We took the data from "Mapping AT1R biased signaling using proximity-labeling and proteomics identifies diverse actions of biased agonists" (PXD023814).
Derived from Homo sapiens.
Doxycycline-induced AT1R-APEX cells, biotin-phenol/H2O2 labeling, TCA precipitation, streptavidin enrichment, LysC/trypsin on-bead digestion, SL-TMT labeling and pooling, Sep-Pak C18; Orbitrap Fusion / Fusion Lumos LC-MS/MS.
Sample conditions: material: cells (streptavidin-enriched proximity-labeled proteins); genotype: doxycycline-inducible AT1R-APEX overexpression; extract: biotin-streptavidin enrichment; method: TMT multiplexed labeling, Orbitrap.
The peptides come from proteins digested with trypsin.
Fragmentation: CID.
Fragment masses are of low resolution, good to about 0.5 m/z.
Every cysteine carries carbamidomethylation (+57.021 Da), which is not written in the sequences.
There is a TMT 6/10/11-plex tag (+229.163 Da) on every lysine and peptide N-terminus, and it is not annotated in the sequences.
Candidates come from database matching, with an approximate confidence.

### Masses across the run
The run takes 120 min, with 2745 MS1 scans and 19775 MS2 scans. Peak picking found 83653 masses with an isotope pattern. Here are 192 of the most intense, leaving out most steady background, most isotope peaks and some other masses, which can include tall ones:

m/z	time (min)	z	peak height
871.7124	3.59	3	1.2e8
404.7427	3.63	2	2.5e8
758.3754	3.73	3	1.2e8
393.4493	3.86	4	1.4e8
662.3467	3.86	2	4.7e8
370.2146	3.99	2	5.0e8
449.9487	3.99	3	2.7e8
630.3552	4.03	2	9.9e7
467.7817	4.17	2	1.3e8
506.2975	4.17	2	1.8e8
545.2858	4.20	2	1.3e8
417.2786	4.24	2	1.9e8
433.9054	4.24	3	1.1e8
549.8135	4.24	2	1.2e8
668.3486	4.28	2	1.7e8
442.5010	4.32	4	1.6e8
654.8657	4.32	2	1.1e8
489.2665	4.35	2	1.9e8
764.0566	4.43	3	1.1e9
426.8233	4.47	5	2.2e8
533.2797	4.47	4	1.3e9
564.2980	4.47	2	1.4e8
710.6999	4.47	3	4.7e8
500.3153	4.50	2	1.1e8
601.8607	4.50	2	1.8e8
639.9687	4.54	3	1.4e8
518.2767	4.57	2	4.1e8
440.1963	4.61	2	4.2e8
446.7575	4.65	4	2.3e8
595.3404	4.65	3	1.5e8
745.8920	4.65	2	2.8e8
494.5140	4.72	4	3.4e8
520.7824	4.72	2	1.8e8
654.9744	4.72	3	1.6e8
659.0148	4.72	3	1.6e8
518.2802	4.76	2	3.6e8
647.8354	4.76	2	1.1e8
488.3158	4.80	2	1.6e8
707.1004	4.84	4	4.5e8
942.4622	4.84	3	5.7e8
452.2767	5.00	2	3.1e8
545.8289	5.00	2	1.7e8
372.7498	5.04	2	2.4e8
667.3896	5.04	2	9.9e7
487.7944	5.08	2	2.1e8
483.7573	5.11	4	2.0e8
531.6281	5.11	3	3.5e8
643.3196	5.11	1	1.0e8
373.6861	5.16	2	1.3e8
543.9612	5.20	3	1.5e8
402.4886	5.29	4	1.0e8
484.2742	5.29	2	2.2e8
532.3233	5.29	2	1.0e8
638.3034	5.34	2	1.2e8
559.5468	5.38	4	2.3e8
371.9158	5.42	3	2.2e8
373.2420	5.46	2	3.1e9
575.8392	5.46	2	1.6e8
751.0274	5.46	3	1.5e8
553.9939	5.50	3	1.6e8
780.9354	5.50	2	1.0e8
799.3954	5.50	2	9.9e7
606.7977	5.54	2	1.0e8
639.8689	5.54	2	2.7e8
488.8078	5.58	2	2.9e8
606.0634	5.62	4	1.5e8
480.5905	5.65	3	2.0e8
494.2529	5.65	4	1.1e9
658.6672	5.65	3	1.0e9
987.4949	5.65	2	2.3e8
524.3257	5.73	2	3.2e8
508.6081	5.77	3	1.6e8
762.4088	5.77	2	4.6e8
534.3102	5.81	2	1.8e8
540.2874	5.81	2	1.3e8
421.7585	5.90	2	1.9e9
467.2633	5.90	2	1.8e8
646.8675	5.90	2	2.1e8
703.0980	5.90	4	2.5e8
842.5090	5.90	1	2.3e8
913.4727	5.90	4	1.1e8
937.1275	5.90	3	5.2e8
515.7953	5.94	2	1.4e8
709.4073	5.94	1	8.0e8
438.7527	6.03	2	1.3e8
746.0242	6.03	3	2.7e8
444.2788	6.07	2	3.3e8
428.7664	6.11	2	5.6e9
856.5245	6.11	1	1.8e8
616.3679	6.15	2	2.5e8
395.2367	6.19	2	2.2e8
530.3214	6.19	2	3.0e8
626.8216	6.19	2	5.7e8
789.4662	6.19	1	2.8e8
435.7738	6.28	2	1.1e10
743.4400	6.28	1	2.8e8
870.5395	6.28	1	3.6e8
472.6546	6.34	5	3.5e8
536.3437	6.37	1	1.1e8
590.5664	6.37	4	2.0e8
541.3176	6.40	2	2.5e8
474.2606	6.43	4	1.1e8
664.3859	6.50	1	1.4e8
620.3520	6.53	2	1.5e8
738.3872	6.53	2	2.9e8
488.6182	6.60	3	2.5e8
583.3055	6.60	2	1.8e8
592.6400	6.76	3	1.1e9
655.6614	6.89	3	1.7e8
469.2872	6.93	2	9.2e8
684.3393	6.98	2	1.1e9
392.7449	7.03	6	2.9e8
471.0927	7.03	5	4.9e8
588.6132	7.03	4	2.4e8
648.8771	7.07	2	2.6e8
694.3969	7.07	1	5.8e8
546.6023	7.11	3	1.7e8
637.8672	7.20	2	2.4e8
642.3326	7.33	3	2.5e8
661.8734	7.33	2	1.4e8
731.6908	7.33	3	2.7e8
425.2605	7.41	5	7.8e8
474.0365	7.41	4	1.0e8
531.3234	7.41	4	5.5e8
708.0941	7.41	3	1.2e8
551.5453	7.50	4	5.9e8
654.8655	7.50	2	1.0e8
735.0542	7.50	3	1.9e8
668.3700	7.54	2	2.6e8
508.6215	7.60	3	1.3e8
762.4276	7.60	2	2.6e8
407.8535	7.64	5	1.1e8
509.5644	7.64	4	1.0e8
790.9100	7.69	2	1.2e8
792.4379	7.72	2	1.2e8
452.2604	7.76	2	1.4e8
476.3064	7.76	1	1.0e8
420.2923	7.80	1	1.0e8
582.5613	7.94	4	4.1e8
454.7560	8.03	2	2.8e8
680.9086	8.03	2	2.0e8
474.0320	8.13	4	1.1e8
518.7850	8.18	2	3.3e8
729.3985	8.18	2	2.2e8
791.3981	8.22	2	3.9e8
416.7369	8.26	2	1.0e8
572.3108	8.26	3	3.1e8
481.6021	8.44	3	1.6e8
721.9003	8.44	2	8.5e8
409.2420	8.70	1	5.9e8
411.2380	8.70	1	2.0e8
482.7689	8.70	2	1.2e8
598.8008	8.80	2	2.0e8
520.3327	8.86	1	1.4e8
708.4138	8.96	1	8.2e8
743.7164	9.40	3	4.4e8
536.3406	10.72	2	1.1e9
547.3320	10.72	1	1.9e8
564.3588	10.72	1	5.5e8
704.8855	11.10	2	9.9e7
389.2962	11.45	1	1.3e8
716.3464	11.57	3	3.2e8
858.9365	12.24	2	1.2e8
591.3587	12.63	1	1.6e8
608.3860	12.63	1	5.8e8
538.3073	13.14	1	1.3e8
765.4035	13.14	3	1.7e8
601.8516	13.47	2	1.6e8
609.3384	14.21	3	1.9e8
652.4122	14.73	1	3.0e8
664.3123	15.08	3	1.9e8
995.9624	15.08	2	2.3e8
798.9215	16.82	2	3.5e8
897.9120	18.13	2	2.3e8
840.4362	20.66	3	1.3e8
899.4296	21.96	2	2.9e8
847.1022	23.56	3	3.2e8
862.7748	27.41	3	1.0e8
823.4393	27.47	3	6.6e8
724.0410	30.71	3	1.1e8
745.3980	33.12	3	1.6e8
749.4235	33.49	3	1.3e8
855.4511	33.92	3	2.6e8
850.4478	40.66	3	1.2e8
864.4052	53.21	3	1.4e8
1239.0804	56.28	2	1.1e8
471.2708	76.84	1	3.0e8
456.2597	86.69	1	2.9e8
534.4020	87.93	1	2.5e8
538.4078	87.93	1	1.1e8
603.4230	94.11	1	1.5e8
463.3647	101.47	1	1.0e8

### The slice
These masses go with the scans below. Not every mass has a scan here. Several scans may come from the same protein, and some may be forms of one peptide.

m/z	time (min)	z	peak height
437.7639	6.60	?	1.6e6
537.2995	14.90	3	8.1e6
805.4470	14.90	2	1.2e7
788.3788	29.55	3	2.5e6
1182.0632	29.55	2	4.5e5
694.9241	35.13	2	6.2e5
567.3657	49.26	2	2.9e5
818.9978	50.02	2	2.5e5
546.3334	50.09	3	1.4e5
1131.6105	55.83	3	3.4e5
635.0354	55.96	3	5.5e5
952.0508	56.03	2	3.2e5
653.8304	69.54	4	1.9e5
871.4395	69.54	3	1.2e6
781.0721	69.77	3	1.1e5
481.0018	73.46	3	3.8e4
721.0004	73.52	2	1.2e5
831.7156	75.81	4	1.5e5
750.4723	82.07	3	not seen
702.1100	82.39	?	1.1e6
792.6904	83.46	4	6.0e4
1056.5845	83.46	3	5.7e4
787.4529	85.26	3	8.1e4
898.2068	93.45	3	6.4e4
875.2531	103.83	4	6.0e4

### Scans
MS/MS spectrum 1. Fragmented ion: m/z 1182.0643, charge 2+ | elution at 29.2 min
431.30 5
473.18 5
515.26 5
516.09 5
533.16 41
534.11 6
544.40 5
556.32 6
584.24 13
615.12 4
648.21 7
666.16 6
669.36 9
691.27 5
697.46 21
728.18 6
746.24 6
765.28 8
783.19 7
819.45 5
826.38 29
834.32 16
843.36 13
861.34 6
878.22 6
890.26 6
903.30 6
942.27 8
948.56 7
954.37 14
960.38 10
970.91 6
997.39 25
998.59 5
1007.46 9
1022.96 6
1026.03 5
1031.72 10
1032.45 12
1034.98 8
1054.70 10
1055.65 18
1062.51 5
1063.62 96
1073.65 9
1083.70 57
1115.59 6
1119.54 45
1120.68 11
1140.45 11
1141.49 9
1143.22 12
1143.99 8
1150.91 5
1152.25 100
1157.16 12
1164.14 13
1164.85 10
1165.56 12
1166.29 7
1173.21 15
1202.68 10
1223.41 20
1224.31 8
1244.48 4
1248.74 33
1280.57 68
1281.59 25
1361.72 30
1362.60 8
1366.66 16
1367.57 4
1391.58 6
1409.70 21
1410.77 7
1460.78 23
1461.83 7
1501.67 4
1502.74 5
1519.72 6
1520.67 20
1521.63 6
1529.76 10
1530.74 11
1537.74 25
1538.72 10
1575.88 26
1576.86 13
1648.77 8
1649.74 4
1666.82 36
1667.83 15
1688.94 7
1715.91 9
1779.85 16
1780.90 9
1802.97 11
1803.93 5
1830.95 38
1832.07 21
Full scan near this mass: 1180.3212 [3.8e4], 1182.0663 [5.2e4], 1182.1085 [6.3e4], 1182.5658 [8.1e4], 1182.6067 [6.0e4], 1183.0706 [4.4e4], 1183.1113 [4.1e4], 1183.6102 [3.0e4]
Peptide call: APWIEQEGPEYWDQETR
Probability correct: 99%
Not ruled out: none
Peak annotations: y4-H2O (515.26) | y4 (533.16) | y4 isotope (534.11) | a3 (556.32) | b3 (584.24) | y5 (648.21) | a4 (669.36) | b4 (697.46) | b5 (826.38) | y6 (834.32) | b6 (954.37) | y7 (997.39) | a7 (1055.65) | b7 (1083.70) | b8 (1140.45) | b8 isotope (1141.49) | parent-H2O^2+ (1173.21) | y9 (1223.41) | y9 isotope (1224.31) | y10 (1280.57) | y10 isotope (1281.59) | b10 (1366.66) | b10 isotope (1367.57) | y11-H2O (1391.58) | y11 (1409.70) | y11 isotope (1410.77) | y12-H2O (1519.72) | y12-NH3 (1520.67) | y12-NH3 isotope (1521.63) | b11 (1529.76) | b11 isotope (1530.74) | y12 (1537.74) | y12 isotope (1538.72) | y13-H2O (1648.77) | y13 (1666.82) | y13 isotope (1667.83) | b12 (1715.91) | y14 (1779.85) | y14 isotope (1780.90) | b13 (1830.95) | b13 isotope (1832.07)

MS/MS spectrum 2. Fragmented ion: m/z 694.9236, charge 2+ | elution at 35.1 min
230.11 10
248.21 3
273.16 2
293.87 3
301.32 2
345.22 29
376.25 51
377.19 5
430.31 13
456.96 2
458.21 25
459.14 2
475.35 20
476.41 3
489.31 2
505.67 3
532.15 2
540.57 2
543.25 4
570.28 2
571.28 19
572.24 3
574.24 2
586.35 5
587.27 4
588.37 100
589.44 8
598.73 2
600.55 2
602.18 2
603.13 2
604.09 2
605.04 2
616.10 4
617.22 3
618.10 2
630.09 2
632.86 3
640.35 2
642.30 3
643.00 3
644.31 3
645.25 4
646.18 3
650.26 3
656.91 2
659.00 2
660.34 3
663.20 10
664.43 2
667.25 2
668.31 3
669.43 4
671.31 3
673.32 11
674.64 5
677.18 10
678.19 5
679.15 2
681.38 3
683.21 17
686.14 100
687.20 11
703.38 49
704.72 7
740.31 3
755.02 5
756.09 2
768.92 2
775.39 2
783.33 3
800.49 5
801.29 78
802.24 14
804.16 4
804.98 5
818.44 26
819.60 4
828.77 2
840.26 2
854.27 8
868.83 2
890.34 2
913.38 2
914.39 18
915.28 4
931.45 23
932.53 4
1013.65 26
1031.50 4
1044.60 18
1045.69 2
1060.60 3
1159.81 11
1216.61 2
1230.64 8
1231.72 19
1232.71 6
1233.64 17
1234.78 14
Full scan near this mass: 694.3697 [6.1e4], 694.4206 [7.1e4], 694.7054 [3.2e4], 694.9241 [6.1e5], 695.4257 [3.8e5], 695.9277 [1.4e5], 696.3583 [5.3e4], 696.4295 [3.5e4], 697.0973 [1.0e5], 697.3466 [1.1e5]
Peptide call: DIIDDLVK
Probability correct: 99%
Not ruled out: none
Peak annotations: b1 (345.22) | y1 (376.25) | y1 isotope (377.19) | a2 (430.31) | b2 (458.21) | b2 isotope (459.14) | y2 (475.35) | y2 isotope (476.41) | a3 (543.25) | b3 (571.28) | b3 isotope (572.24) | y3 (588.37) | y3 isotope (589.44) | b4-H2O (668.31) | parent-H2O^2+ (686.14) | y4 (703.38) | b5-H2O (783.33) | y5-H2O (800.49) | b5 (801.29) | b5 isotope (802.24) | y5 (818.44) | y5 isotope (819.60) | b6 (914.39) | b6 isotope (915.28) | y6 (931.45) | y6 isotope (932.53) | b7 (1013.65) | y7 (1044.60) | y7 isotope (1045.69)

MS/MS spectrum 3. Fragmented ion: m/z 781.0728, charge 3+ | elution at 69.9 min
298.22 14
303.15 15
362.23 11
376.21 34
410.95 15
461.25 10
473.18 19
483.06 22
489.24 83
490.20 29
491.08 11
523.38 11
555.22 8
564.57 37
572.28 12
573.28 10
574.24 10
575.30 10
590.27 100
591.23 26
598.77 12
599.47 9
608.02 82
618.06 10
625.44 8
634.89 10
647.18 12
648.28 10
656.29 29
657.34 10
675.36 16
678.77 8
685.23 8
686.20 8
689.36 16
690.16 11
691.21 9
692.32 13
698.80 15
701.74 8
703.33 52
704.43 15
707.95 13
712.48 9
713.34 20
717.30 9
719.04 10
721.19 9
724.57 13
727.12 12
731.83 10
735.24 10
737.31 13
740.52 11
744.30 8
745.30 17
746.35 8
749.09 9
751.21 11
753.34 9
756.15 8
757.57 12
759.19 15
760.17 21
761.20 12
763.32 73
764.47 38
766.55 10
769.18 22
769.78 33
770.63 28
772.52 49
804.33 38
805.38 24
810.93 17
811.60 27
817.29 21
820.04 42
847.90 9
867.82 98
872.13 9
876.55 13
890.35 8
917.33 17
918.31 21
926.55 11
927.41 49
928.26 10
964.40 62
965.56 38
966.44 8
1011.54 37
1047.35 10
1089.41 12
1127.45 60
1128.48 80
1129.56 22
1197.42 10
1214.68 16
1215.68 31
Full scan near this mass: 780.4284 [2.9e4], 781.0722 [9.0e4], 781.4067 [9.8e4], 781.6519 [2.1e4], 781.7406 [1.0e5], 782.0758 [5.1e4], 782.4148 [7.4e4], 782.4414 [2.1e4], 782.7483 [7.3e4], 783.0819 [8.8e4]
Peptide call: CWALGFYPAEITLTWQR
Probability correct: 99%
Not ruled out: none
Peak annotations: y2 (303.15) | y3 (489.24) | y3 isotope (490.20) | y4-H2O (572.28) | y4 (590.27) | y4 isotope (591.23) | y10^2+ (608.02) | b3 (647.18) | y11^2+ (689.36) | y5 (703.33) | y5 isotope (704.43) | y12^2+ (763.32) | b11^2+ (769.78) | y6 (804.33) | y6 isotope (805.38) | b5 (817.29) | b12^2+ (820.04) | y14^2+ (847.90) | b13^2+ (876.55) | b14^2+ (927.41) | b6 (964.40) | b6 isotope (965.56) | b7 (1127.45) | y10 (1214.68)

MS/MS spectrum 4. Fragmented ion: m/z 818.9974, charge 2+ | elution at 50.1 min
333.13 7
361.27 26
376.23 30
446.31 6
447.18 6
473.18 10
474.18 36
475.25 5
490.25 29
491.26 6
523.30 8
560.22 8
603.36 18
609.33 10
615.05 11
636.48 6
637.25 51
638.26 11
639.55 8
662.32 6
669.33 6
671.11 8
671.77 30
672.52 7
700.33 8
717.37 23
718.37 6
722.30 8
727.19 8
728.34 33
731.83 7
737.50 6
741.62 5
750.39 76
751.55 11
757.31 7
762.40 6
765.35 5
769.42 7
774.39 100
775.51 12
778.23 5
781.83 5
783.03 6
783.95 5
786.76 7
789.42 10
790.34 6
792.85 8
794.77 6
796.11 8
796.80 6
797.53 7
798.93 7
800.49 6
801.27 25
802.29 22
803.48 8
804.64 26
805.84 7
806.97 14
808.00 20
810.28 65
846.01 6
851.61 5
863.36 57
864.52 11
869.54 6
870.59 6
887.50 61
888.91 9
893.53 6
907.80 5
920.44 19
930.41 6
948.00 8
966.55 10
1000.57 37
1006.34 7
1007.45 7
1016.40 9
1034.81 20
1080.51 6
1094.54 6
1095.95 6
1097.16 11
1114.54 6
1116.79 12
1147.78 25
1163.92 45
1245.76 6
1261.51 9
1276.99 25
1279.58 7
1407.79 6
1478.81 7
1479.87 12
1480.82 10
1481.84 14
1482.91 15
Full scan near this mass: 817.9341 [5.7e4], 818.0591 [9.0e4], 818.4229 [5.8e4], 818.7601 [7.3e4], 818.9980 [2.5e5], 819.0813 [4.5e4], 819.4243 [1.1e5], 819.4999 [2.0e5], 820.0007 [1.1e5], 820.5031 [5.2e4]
Peptide call: MLYLLGNINK
Probability correct: 99%
Not ruled out: none
Peak annotations: a1 (333.13) | b1 (361.27) | y1 (376.23) | a2 (446.31) | y2-NH3 (473.18) | b2 (474.18) | b2 isotope (475.25) | y2 (490.25) | y2 isotope (491.26) | y3 (603.36) | a3 (609.33) | b3 (637.25) | b3 isotope (638.26) | y4-NH3 (700.33) | y4 (717.37) | y4 isotope (718.37) | a4 (722.30) | b4 (750.39) | b4 isotope (751.55) | y5-NH3 (757.31) | y5 (774.39) | y5 isotope (775.51) | parent-H2O^2+ (810.28) | b5 (863.36) | b5 isotope (864.52) | y6 (887.50) | b6 (920.44) | y7 (1000.57) | b7-H2O (1016.40) | b8 (1147.78) | y8 (1163.92) | b9 (1261.51)

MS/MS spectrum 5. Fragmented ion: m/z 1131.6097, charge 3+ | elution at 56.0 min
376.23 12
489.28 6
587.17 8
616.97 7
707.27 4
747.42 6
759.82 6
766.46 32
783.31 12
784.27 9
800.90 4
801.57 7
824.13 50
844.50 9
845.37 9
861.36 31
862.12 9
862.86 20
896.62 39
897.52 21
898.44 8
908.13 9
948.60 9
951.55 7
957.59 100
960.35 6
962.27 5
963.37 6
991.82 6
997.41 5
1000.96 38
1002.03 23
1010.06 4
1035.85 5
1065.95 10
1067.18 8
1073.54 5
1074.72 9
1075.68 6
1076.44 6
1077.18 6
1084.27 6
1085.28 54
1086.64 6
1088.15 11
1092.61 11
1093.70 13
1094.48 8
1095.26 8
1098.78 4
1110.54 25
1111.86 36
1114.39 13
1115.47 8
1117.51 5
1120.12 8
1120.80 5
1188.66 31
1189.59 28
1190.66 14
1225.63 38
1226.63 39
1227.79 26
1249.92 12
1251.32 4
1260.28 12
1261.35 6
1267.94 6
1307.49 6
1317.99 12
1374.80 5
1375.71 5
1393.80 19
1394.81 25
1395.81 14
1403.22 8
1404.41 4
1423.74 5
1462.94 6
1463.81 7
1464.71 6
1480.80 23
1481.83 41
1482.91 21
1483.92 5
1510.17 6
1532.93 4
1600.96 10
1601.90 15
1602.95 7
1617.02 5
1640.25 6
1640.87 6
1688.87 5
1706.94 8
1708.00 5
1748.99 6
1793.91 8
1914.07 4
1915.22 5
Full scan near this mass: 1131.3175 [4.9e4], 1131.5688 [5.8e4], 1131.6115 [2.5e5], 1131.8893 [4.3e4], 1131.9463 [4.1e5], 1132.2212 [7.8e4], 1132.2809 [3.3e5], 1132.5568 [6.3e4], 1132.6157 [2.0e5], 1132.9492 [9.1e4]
Peptide call: EDLPVITIDPASPQSPESVDLVNEELK
Probability correct: 99%
Not ruled out: none
Peak annotations: y1 (376.23) | y2 (489.28) | b3 (587.17) | y4 (747.42) | b5 (783.31) | y12^2+ (800.90) | y5 (861.36) | b6 (896.62) | b6 isotope (897.52) | y16^2+ or b17-H2O^2+ (1000.96) | b17^2+ (1010.06) | y7 (1073.54) | b8-H2O (1092.61) | b8 (1110.54) | y8 (1188.66) | y8 isotope (1189.59) | b9 (1225.63) | y10 (1374.80) | b11-H2O (1375.71) | b11 (1393.80) | y24-H2O^2+ (1394.81) | b12 (1480.80) | y12 (1600.96) | b14-NH3 (1688.87)

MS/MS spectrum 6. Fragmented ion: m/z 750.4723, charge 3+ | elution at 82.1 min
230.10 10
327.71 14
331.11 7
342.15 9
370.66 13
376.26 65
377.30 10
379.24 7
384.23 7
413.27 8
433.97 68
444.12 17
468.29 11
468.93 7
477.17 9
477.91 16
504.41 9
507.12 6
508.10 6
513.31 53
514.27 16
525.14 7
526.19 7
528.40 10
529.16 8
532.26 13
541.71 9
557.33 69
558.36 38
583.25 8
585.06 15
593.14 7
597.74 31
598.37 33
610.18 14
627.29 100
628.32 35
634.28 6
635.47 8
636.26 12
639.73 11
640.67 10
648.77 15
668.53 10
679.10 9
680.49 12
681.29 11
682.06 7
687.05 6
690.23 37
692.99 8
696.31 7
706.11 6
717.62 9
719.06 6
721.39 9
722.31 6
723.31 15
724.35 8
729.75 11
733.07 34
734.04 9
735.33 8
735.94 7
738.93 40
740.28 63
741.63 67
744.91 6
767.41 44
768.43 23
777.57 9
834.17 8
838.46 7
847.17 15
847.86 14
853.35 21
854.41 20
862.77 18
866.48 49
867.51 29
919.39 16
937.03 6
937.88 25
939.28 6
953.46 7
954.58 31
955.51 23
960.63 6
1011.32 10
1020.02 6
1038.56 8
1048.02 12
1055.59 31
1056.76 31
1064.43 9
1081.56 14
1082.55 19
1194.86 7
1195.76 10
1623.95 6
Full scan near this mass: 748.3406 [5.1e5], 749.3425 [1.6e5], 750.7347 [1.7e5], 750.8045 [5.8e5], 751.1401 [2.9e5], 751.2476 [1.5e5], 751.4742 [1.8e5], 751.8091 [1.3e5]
Peptide call: TLLPLVSQITTLINHK
Probability correct: 99%
Not ruled out: none
Peak annotations: b1 (331.11) | y4^2+ (370.66) | y1 (376.26) | y1 isotope (377.30) | b6^2+ (433.97) | b2 (444.12) | y6^2+ (477.91) | y2 (513.31) | y2 isotope (514.27) | y7^2+ (528.40) | b8-H2O^2+ (532.26) | b3 (557.33) | y8^2+ (585.06) | b9^2+ (598.37) | y3-NH3 (610.18) | y3 (627.29) | y3 isotope (628.32) | y9^2+ or b10^2+ (648.77) | y4-NH3 (723.31) | y4-NH3 isotope (724.35) | y11-H2O^2+ (733.07) | y4 (740.28) | y11^2+ (741.63) | b5 (767.41) | b5 isotope (768.43) | y13^2+ (847.17) | y5 (853.35) | b6 (866.48) | b6 isotope (867.51) | b15^2+ (937.88) | b7 (953.46) | y6 (954.58) | y6 isotope (955.51) | y7-NH3 (1038.56) | y7 (1055.59) | b8 (1081.56) | b9 (1194.86)

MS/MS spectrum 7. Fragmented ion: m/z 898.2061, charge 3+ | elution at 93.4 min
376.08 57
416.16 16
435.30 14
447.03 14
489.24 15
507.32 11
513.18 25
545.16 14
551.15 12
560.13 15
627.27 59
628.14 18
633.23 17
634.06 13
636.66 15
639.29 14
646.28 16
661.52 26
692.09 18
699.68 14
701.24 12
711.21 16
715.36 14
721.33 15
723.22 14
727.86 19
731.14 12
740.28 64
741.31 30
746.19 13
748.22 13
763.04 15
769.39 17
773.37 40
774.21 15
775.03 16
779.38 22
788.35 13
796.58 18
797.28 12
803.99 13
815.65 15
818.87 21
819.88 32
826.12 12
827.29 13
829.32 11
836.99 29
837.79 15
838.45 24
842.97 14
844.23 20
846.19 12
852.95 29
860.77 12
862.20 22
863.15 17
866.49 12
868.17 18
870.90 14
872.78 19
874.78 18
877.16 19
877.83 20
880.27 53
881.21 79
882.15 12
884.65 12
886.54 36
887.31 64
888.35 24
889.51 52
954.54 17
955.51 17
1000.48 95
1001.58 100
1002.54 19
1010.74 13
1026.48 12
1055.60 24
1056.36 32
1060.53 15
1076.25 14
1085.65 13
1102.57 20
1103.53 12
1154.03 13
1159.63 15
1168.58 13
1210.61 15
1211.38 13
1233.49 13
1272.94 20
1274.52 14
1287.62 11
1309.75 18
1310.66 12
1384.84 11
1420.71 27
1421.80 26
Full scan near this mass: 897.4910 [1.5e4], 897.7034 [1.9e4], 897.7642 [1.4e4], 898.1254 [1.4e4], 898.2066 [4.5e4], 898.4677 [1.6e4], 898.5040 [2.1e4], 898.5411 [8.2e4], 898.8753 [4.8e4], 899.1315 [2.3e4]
Compared with scan 6, the neutral mass is about 443.20 Da heavier. Shared peaks include that scan's y1, y2, y3, y4, y6 and y7. Moved by the same mass, divided by the ion's charge: scan 6's b2 to 887.31 (b6 here), b3 to 1000.48 (b7 here), b5 to 1210.61 (b9 here), b6 to 1309.75 (b10 here), b9^2+ to 819.88 (b13^2+ here).
Peptide call: SVEQTLLPLVSQITTLINHK
Probability correct: 99%
Not ruled out: none
Peak annotations: y1 (376.08) | b2 (416.16) | y2 (513.18) | b3 (545.16) | y3 (627.27) | y3 isotope (628.14) | y4 (740.28) | y4 isotope (741.31) | b12^2+ (763.04) | b13^2+ (819.88) | b6 (887.31) | b6 isotope (888.35) | y6 (954.54) | b7 (1000.48) | y16^2+ (1010.74) | y7 (1055.60) | y8 (1168.58) | b9 (1210.61) | b10 (1309.75) | b10 isotope (1310.66)

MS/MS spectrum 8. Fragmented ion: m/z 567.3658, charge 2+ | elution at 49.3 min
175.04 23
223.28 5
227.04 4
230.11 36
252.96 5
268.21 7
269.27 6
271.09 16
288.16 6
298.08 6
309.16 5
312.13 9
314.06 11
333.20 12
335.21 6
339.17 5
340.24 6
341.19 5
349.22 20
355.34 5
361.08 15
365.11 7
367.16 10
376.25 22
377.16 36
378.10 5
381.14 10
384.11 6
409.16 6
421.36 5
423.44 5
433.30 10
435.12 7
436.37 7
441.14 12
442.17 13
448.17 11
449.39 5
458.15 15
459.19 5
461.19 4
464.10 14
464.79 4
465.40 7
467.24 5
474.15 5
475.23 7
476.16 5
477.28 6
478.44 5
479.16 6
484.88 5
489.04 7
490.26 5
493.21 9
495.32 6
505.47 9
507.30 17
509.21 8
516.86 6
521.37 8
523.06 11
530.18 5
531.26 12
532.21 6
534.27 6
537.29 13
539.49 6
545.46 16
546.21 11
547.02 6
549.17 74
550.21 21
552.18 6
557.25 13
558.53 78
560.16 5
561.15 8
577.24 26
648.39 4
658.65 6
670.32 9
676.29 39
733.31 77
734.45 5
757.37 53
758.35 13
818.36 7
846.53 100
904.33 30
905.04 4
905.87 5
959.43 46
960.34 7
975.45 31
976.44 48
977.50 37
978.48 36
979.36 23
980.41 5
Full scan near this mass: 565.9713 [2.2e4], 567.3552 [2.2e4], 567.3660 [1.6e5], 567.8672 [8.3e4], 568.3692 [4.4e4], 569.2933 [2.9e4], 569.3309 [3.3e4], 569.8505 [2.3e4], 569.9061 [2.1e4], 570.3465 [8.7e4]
Peptide call: FSLVGLLR
Probability correct: 99%
Not ruled out: none
Peak annotations: y1 (175.04) | y4^2+ (230.11) | y2-NH3 (271.09) | y2 (288.16) | a1 (349.22) | b1 (377.16) | b1 isotope (378.10) | y3-NH3 (384.11) | y4-NH3 (441.14) | y4 (458.15) | y4 isotope (459.19) | b2 (464.10) | a3 (549.17) | y5 (557.25) | parent-H2O^2+ (558.53) | b3 (577.24) | y6 (670.32) | b4 (676.29) | b5 (733.31) | b5 isotope (734.45) | y7 (757.37) | y7 isotope (758.35) | b6 (846.53) | b7 (959.43) | b7 isotope (960.34)

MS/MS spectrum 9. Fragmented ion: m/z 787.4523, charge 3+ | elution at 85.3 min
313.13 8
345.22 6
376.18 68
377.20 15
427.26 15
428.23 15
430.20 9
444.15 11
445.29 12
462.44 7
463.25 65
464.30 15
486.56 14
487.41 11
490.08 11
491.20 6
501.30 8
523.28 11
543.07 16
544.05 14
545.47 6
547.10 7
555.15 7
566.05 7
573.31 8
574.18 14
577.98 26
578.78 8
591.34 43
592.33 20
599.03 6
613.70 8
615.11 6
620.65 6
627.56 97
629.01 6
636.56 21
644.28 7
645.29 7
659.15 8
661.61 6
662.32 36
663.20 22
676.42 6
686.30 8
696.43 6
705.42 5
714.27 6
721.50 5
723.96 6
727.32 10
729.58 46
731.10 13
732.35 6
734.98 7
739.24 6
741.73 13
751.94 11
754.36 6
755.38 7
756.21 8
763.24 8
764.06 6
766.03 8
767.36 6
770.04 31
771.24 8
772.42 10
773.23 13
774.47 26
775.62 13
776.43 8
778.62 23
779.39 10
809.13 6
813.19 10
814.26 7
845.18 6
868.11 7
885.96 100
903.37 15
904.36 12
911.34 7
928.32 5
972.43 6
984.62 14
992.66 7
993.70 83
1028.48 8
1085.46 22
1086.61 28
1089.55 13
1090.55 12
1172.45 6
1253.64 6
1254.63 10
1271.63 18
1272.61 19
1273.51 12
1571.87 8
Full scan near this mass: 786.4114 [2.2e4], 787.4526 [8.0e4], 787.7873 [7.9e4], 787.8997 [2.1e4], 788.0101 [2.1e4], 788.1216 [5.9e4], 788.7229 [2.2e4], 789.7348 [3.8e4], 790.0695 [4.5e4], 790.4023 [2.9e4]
Peptide call: MELQQLISVWIQAQSK
Probability correct: 99%
Not ruled out: none
Peak annotations: y1 (376.18) | y1 isotope (377.20) | b5^2+ (430.20) | y2-H2O (445.29) | y2 (463.25) | y2 isotope (464.30) | b2 (490.08) | y3-H2O (573.31) | b8-H2O^2+ (577.98) | y3 (591.34) | y3 isotope (592.33) | b9-H2O^2+ (627.56) | b9^2+ (636.56) | y4-H2O (644.28) | y4 (662.32) | b4-NH3 (714.27) | b10^2+ (729.58) | y11^2+ (751.94) | y5-H2O (772.42) | b13^2+ (885.96) | y6 (903.37) | b6 (972.43) | b7 (1085.46) | y7 (1089.55) | b8 (1172.45) | b9-H2O (1253.64) | b9-NH3 (1254.63) | b9 (1271.63)

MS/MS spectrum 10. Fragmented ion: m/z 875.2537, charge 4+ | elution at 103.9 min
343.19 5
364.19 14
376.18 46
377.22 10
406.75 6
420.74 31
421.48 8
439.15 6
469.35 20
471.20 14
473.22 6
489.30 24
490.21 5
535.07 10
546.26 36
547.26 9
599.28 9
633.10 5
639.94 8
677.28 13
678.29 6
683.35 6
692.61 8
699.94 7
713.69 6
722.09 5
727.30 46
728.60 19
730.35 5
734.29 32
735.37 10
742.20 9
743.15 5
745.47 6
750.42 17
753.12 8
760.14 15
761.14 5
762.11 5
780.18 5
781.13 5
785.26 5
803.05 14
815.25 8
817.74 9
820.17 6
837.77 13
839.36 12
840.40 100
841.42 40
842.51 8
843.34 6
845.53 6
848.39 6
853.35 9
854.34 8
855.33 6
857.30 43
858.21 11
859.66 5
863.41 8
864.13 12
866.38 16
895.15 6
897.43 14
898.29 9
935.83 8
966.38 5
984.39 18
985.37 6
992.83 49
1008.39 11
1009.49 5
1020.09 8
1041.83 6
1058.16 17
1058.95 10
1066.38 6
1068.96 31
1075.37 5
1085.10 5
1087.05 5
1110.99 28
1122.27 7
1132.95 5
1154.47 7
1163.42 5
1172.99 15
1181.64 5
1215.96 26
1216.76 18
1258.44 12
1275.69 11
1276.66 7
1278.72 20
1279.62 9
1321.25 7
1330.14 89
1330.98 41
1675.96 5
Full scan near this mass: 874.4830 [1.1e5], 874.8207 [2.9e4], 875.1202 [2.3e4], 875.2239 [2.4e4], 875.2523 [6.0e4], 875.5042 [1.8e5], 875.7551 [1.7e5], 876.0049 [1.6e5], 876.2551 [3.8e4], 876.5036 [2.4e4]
Peptide call: LQQQLPMPIPGELLTLIGATGISYGMGLK
Probability correct: 99%
Not ruled out: none
Peak annotations: b1 (343.19) | b4^2+ (364.19) | y1 (376.18) | y1 isotope (377.22) | b5^2+ (420.74) | b6^2+ (469.35) | b2 (471.20) | y2 (489.30) | y2 isotope (490.21) | y3 (546.26) | y3 isotope (547.26) | b3 (599.28) | y4 (677.28) | y4 isotope (678.29) | b4 (727.30) | y5 (734.29) | y5 isotope (735.37) | b5 (840.40) | b5 isotope (841.42) | y6 (897.43) | y6 isotope (898.29) | y7-H2O (966.38) | y7 (984.39) | y7 isotope (985.37) | b17^2+ (1058.16) | y20^2+ (1110.99) | b19^2+ (1122.27) | y9 (1154.47) | b20^2+ (1172.99) | y22^2+ (1215.96) | b9 (1278.72) | b9 isotope (1279.62) | y24^2+ (1330.14)

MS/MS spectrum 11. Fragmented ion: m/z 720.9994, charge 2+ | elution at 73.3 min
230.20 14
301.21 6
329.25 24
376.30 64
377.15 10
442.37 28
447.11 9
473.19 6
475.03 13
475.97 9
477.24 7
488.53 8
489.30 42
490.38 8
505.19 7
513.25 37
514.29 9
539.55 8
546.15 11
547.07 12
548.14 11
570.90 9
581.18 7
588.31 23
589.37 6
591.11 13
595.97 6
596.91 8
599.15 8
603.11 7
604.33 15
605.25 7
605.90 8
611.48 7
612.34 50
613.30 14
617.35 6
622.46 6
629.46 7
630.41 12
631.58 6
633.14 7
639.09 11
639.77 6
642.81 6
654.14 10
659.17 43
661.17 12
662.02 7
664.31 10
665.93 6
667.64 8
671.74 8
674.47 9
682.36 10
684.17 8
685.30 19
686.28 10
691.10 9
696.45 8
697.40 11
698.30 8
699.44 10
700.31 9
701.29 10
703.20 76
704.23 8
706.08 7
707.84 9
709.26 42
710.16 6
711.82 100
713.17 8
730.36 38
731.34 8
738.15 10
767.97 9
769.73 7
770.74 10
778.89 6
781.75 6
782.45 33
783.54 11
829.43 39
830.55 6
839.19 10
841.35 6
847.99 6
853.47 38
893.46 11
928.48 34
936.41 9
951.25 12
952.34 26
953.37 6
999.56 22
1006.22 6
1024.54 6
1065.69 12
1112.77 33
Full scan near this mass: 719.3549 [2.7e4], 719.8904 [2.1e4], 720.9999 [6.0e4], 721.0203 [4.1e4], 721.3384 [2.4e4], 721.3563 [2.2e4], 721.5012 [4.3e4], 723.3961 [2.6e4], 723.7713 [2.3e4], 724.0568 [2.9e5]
Peptide call: VLAVVAAVLK
Probability correct: 99%
Not ruled out: none
Peak annotations: a1 (301.21) | b1 (329.25) | y1 (376.30) | y1 isotope (377.15) | b2 (442.37) | y2 (489.30) | y2 isotope (490.38) | b3 (513.25) | b3 isotope (514.29) | y3 (588.31) | y3 isotope (589.37) | b4 (612.34) | b4 isotope (613.30) | y4 (659.17) | parent-H2O^2+ (711.82) | y5 (730.36) | y5 isotope (731.34) | b6 (782.45) | b6 isotope (783.54) | y6 (829.43) | y6 isotope (830.55) | b7 (853.47) | y7 (928.48) | y8 (999.56) | b9 (1065.69) | y9 (1112.77)

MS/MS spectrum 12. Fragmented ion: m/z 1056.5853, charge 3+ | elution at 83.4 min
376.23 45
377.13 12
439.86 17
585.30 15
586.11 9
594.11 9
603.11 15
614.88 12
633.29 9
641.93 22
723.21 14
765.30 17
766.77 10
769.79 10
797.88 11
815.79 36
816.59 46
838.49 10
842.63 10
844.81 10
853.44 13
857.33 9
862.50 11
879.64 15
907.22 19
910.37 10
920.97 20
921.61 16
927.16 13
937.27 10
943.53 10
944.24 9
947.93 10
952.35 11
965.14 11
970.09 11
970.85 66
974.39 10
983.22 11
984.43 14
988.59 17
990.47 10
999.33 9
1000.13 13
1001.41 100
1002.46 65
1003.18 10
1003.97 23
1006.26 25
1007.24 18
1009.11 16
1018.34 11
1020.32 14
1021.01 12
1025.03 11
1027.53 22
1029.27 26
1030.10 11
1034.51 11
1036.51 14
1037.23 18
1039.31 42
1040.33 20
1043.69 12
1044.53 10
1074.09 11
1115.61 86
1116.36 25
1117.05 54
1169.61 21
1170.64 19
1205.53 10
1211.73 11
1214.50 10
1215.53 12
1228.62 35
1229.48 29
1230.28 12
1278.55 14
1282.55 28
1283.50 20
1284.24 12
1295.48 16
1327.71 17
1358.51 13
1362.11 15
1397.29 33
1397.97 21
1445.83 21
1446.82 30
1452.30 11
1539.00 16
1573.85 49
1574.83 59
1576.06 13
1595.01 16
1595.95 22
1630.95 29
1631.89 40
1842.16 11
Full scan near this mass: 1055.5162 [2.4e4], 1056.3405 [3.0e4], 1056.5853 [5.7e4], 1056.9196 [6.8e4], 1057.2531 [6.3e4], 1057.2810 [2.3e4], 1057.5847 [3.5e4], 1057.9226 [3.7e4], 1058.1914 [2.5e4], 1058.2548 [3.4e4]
Peptide call: FPQYLQYLYQGPIVLNPWDQVK
Probability correct: 99%
Not ruled out: none
Peak annotations: y1 (376.23) | y8^2+ (614.88) | b4 (765.30) | y11^2+ (769.79) | y12^2+ (797.88) | b11^2+ (815.79) | b13^2+ (920.97) | y14^2+ (943.53) | b14^2+ (970.85) | y15^2+ (1000.13) | y6 (1001.41) | y6 isotope (1002.46) | y7 (1115.61) | b7 (1169.61) | b7 isotope (1170.64) | y8 (1228.62) | y8 isotope (1229.48) | b8 (1282.55) | b8 isotope (1283.50) | y9 (1327.71) | b9 (1445.83) | b10 (1573.85) | b10 isotope (1574.83) | y12 (1595.01) | b11 (1630.95)

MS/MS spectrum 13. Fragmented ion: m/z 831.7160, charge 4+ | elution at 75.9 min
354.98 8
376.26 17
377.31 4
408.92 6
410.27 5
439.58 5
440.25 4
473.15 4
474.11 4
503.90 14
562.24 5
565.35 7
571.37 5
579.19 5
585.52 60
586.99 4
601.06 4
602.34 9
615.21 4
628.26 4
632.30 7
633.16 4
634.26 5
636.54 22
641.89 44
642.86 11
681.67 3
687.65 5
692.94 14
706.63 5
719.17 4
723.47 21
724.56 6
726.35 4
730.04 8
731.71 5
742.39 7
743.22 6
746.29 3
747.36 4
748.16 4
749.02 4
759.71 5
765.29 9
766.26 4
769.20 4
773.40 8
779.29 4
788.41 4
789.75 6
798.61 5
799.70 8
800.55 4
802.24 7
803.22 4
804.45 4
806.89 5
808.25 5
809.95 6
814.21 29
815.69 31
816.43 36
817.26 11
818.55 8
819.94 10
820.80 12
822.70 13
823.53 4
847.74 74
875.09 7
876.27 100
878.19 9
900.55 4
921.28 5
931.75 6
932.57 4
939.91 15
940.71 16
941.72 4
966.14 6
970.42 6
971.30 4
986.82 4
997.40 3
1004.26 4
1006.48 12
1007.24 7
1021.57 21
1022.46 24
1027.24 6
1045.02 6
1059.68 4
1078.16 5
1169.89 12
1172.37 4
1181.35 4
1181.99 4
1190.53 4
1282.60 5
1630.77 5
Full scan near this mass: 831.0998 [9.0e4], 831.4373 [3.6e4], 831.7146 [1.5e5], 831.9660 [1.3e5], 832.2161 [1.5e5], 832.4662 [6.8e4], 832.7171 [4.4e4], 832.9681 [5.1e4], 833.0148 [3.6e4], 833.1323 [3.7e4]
Compared with scan 12, this peptide measures about 156.10 Da heavier. Shared peaks include scan 12's b4, b8, b11 and b11^2+. Moved by the same mass, divided by the ion's charge: that scan's y8^2+ to 692.94 (y9^2+ here), y11^2+ to 847.74 (y12^2+ here), y12^2+ to 876.27 (y13^2+ here), y14^2+ to 1021.57 (y15^2+ here), y15^2+ to 1078.16 (y16^2+ here).
Peptide call: FPQYLQYLYQGPIVLNPWDQVKR
Probability correct: 99%
Not ruled out: none
Peak annotations: b6^2+ (503.90) | b7^2+ (585.52) | b3 (602.34) | y8^2+ (636.54) | b8^2+ (641.89) | y9^2+ (692.94) | b9^2+ (723.47) | b4-H2O (747.36) | b4 (765.29) | b4 isotope (766.26) | b11^2+ (815.69) | y12^2+ (847.74) | y13^2+ (876.27) | y14^2+ (939.91) | b6 (1006.48) | y15^2+ (1021.57) | y16^2+ (1078.16) | b8 (1282.60) | b11 (1630.77)

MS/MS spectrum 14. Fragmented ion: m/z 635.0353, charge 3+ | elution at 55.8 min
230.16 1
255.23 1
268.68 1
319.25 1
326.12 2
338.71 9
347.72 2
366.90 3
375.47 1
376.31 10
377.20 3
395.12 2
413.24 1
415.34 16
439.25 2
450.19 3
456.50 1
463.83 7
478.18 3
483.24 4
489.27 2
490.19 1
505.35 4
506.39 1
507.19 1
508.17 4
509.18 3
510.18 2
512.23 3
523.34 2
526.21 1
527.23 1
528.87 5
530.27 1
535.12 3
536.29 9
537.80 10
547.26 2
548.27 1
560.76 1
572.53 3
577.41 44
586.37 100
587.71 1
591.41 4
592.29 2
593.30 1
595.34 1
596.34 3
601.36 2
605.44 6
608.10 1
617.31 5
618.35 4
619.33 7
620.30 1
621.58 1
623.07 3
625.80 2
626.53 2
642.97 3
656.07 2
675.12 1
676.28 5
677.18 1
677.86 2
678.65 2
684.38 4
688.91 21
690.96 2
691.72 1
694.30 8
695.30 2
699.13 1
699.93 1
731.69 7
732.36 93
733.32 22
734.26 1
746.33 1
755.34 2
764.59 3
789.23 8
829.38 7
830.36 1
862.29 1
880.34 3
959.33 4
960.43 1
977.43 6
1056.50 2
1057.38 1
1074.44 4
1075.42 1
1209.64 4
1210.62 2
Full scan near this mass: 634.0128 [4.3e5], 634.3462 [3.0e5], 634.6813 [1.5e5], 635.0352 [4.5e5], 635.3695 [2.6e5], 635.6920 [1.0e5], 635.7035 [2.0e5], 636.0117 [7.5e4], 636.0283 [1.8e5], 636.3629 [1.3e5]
Peptide call: LIYLPPPWGTCK
Probability correct: 99%
Not ruled out: none
Peak annotations: y4-H2O^2+ (338.71) | y4^2+ (347.72) | y1 (376.31) | y1 isotope (377.20) | b5^2+ (415.34) | b6^2+ (463.83) | b7^2+ (512.23) | y2 (536.29) | y7^2+ (537.80) | y8-H2O^2+ (577.41) | y8^2+ (586.37) | a3 (591.41) | b8-H2O^2+ (596.34) | b8^2+ (605.44) | b3 (619.33) | b3 isotope (620.30) | y9^2+ (642.97) | y4-H2O (676.28) | y4-H2O isotope (677.18) | b10^2+ (684.38) | y4 (694.30) | y4 isotope (695.30) | b4 (732.36) | b4 isotope (733.32) | b11-H2O^2+ (755.34) | b5 (829.38) | b5 isotope (830.36) | y5 (880.34) | y6 (977.43) | y7-H2O (1056.50) | y7-H2O isotope (1057.38) | y7 (1074.44) | y7 isotope (1075.42) | b8 (1209.64) | b8 isotope (1210.62)

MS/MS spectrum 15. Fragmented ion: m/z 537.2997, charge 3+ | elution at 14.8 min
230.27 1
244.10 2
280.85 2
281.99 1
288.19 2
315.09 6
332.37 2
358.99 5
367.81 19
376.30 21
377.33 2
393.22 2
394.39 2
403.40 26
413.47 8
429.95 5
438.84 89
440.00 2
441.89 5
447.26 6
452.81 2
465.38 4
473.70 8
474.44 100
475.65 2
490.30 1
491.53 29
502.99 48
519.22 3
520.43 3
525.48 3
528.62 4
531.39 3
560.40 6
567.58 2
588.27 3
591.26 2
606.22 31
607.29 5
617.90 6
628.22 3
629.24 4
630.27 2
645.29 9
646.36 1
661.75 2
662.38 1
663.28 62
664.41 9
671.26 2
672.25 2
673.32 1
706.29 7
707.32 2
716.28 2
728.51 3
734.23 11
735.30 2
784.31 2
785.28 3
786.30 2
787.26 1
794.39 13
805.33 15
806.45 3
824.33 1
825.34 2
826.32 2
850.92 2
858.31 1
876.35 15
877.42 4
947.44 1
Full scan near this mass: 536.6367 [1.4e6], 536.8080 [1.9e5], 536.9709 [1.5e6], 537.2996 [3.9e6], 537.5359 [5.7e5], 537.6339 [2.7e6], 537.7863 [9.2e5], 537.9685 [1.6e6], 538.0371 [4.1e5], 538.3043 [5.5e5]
Peptide call: YLAEVAAGDDK
Probability correct: 99%
Not ruled out: none
Peak annotations: y5^2+ (367.81) | y1 (376.30) | y1 isotope (377.33) | b1 (393.22) | y6^2+ or b5^2+ (403.40) | b6^2+ (438.84) | b7^2+ (474.44) | b8^2+ (502.99) | y3-H2O (588.27) | y3 (606.22) | y3 isotope (607.29) | b10^2+ (617.90) | y4-H2O (645.29) | y4-H2O isotope (646.36) | y4 (663.28) | y4 isotope (664.41) | b4 (706.29) | b4 isotope (707.32) | y5-H2O (716.28) | y5 (734.23) | y5 isotope (735.30) | y6 or b5 (805.33) | b6 (876.35) | b6 isotope (877.42) | b7 (947.44)

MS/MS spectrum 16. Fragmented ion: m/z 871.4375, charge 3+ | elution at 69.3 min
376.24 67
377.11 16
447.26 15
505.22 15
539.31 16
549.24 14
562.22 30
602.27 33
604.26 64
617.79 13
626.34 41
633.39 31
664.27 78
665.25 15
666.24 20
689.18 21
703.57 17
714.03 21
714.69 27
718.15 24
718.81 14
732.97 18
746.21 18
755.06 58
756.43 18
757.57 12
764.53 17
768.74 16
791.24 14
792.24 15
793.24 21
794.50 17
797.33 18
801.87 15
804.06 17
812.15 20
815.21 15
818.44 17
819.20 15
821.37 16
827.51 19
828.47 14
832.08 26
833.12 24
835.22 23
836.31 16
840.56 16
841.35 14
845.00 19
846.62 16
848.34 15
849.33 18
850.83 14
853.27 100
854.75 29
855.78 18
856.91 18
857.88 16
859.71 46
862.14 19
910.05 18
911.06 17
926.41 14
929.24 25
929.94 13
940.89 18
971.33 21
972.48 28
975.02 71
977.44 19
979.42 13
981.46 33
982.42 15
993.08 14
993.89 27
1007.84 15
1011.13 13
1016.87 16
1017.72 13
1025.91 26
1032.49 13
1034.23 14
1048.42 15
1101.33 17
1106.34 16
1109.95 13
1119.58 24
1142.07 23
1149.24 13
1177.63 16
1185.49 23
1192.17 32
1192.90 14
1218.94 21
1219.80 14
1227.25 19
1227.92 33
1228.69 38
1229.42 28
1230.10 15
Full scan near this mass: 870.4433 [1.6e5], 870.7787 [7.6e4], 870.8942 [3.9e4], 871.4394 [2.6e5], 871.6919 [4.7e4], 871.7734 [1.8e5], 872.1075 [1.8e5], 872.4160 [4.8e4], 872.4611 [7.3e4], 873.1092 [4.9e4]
Peptide call: TAFDEAIAELDTLSEESYK and a sodium ion in place of a proton (+21.982 Da), position not fixed by the fragments
Probability correct: 90%
Not ruled out: none
Peak annotations: y1 (376.24) | y1 isotope (377.11) | y2 (539.31) | b3 (549.24) | y8^2+ (604.26) | y3 (626.34) | b4 (664.27) | b4 isotope (665.25) | b11^2+ (703.57) | b5 (793.24) | y12^2+ (818.44) | y15^2+ (975.02) | b7 (977.44) | b16^2+ (993.89) | y16^2+ (1032.49) | b8 (1048.42) | y17^2+ or y7 (1106.34) | b9 (1177.63)

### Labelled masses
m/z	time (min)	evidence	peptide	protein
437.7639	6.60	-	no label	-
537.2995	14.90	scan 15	YLAEVAAGDDK	YWHAZ
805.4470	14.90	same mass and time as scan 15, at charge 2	YLAEVAAGDDK	YWHAZ
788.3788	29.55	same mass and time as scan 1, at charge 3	APWIEQEGPEYWDQETR	HLA-A
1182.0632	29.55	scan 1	APWIEQEGPEYWDQETR	HLA-A
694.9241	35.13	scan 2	DIIDDLVK	DST
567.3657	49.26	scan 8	FSLVGLLR	EIF3L
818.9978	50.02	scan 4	MLYLLGNINK	HBS1L
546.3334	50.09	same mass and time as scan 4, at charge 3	MLYLLGNINK	HBS1L
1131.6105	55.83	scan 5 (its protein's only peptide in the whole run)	EDLPVITIDPASPQSPESVDLVNEELK	SLC9A1 (rests on one peptide)
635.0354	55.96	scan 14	LIYLPPPWGTCK	ASIC1
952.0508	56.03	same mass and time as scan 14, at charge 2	LIYLPPPWGTCK	ASIC1
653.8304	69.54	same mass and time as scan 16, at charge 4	TAFDEAIAELDTLSEESYK with a sodium ion in place of a proton (+21.982 Da); the site is not settled	YWHAZ
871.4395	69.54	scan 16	TAFDEAIAELDTLSEESYK, carrying a sodium ion in place of a proton (+21.982 Da) at an undetermined site	YWHAZ
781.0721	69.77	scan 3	CWALGFYPAEITLTWQR	HLA-A (or a close relative)
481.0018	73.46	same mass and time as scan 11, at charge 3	VLAVVAAVLK	MYO1B
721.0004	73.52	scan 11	VLAVVAAVLK	MYO1B
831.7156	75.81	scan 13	FPQYLQYLYQGPIVLNPWDQVKR	CSN1S2 of Bos taurus, a contaminant
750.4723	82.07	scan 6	TLLPLVSQITTLINHK	CTNNAL1
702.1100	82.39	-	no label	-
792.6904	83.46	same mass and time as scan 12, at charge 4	FPQYLQYLYQGPIVLNPWDQVK	CSN1S2 of Bos taurus, a contaminant
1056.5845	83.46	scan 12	FPQYLQYLYQGPIVLNPWDQVK	CSN1S2 of Bos taurus, a contaminant
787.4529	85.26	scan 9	MELQQLISVWIQAQSK	CTNNAL1
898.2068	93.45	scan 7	SVEQTLLPLVSQITTLINHK	CTNNAL1
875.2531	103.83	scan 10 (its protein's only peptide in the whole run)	LQQQLPMPIPGELLTLIGATGISYGMGLK	SLC26A6 (rests on one peptide)

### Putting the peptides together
- Scans 1 and 3: 2 peptides of HLA class I histocompatibility antigen, A alpha chain (HLA-A, P04439). These scans cover residues 73-89 and 227-243 of its 365 residues. 1 of the peptides could also come from a close relative.
- Scans 6, 7 and 9: 3 peptides of Alpha-catulin (CTNNAL1, Q9UBT7). These scans cover residues 36-55 and 355-370 of its 734 residues.
- Scans 12 and 13: 2 peptides of Alpha-S2-casein (CSN1S2, P02663, Bos taurus), a common contaminant. These scans cover residues 107-129 of its 222 residues.
- Scans 15 and 16: 2 peptides of 14-3-3 protein zeta/delta (YWHAZ, P63104). These scans cover residues 128-138 and 194-212 of its 245 residues.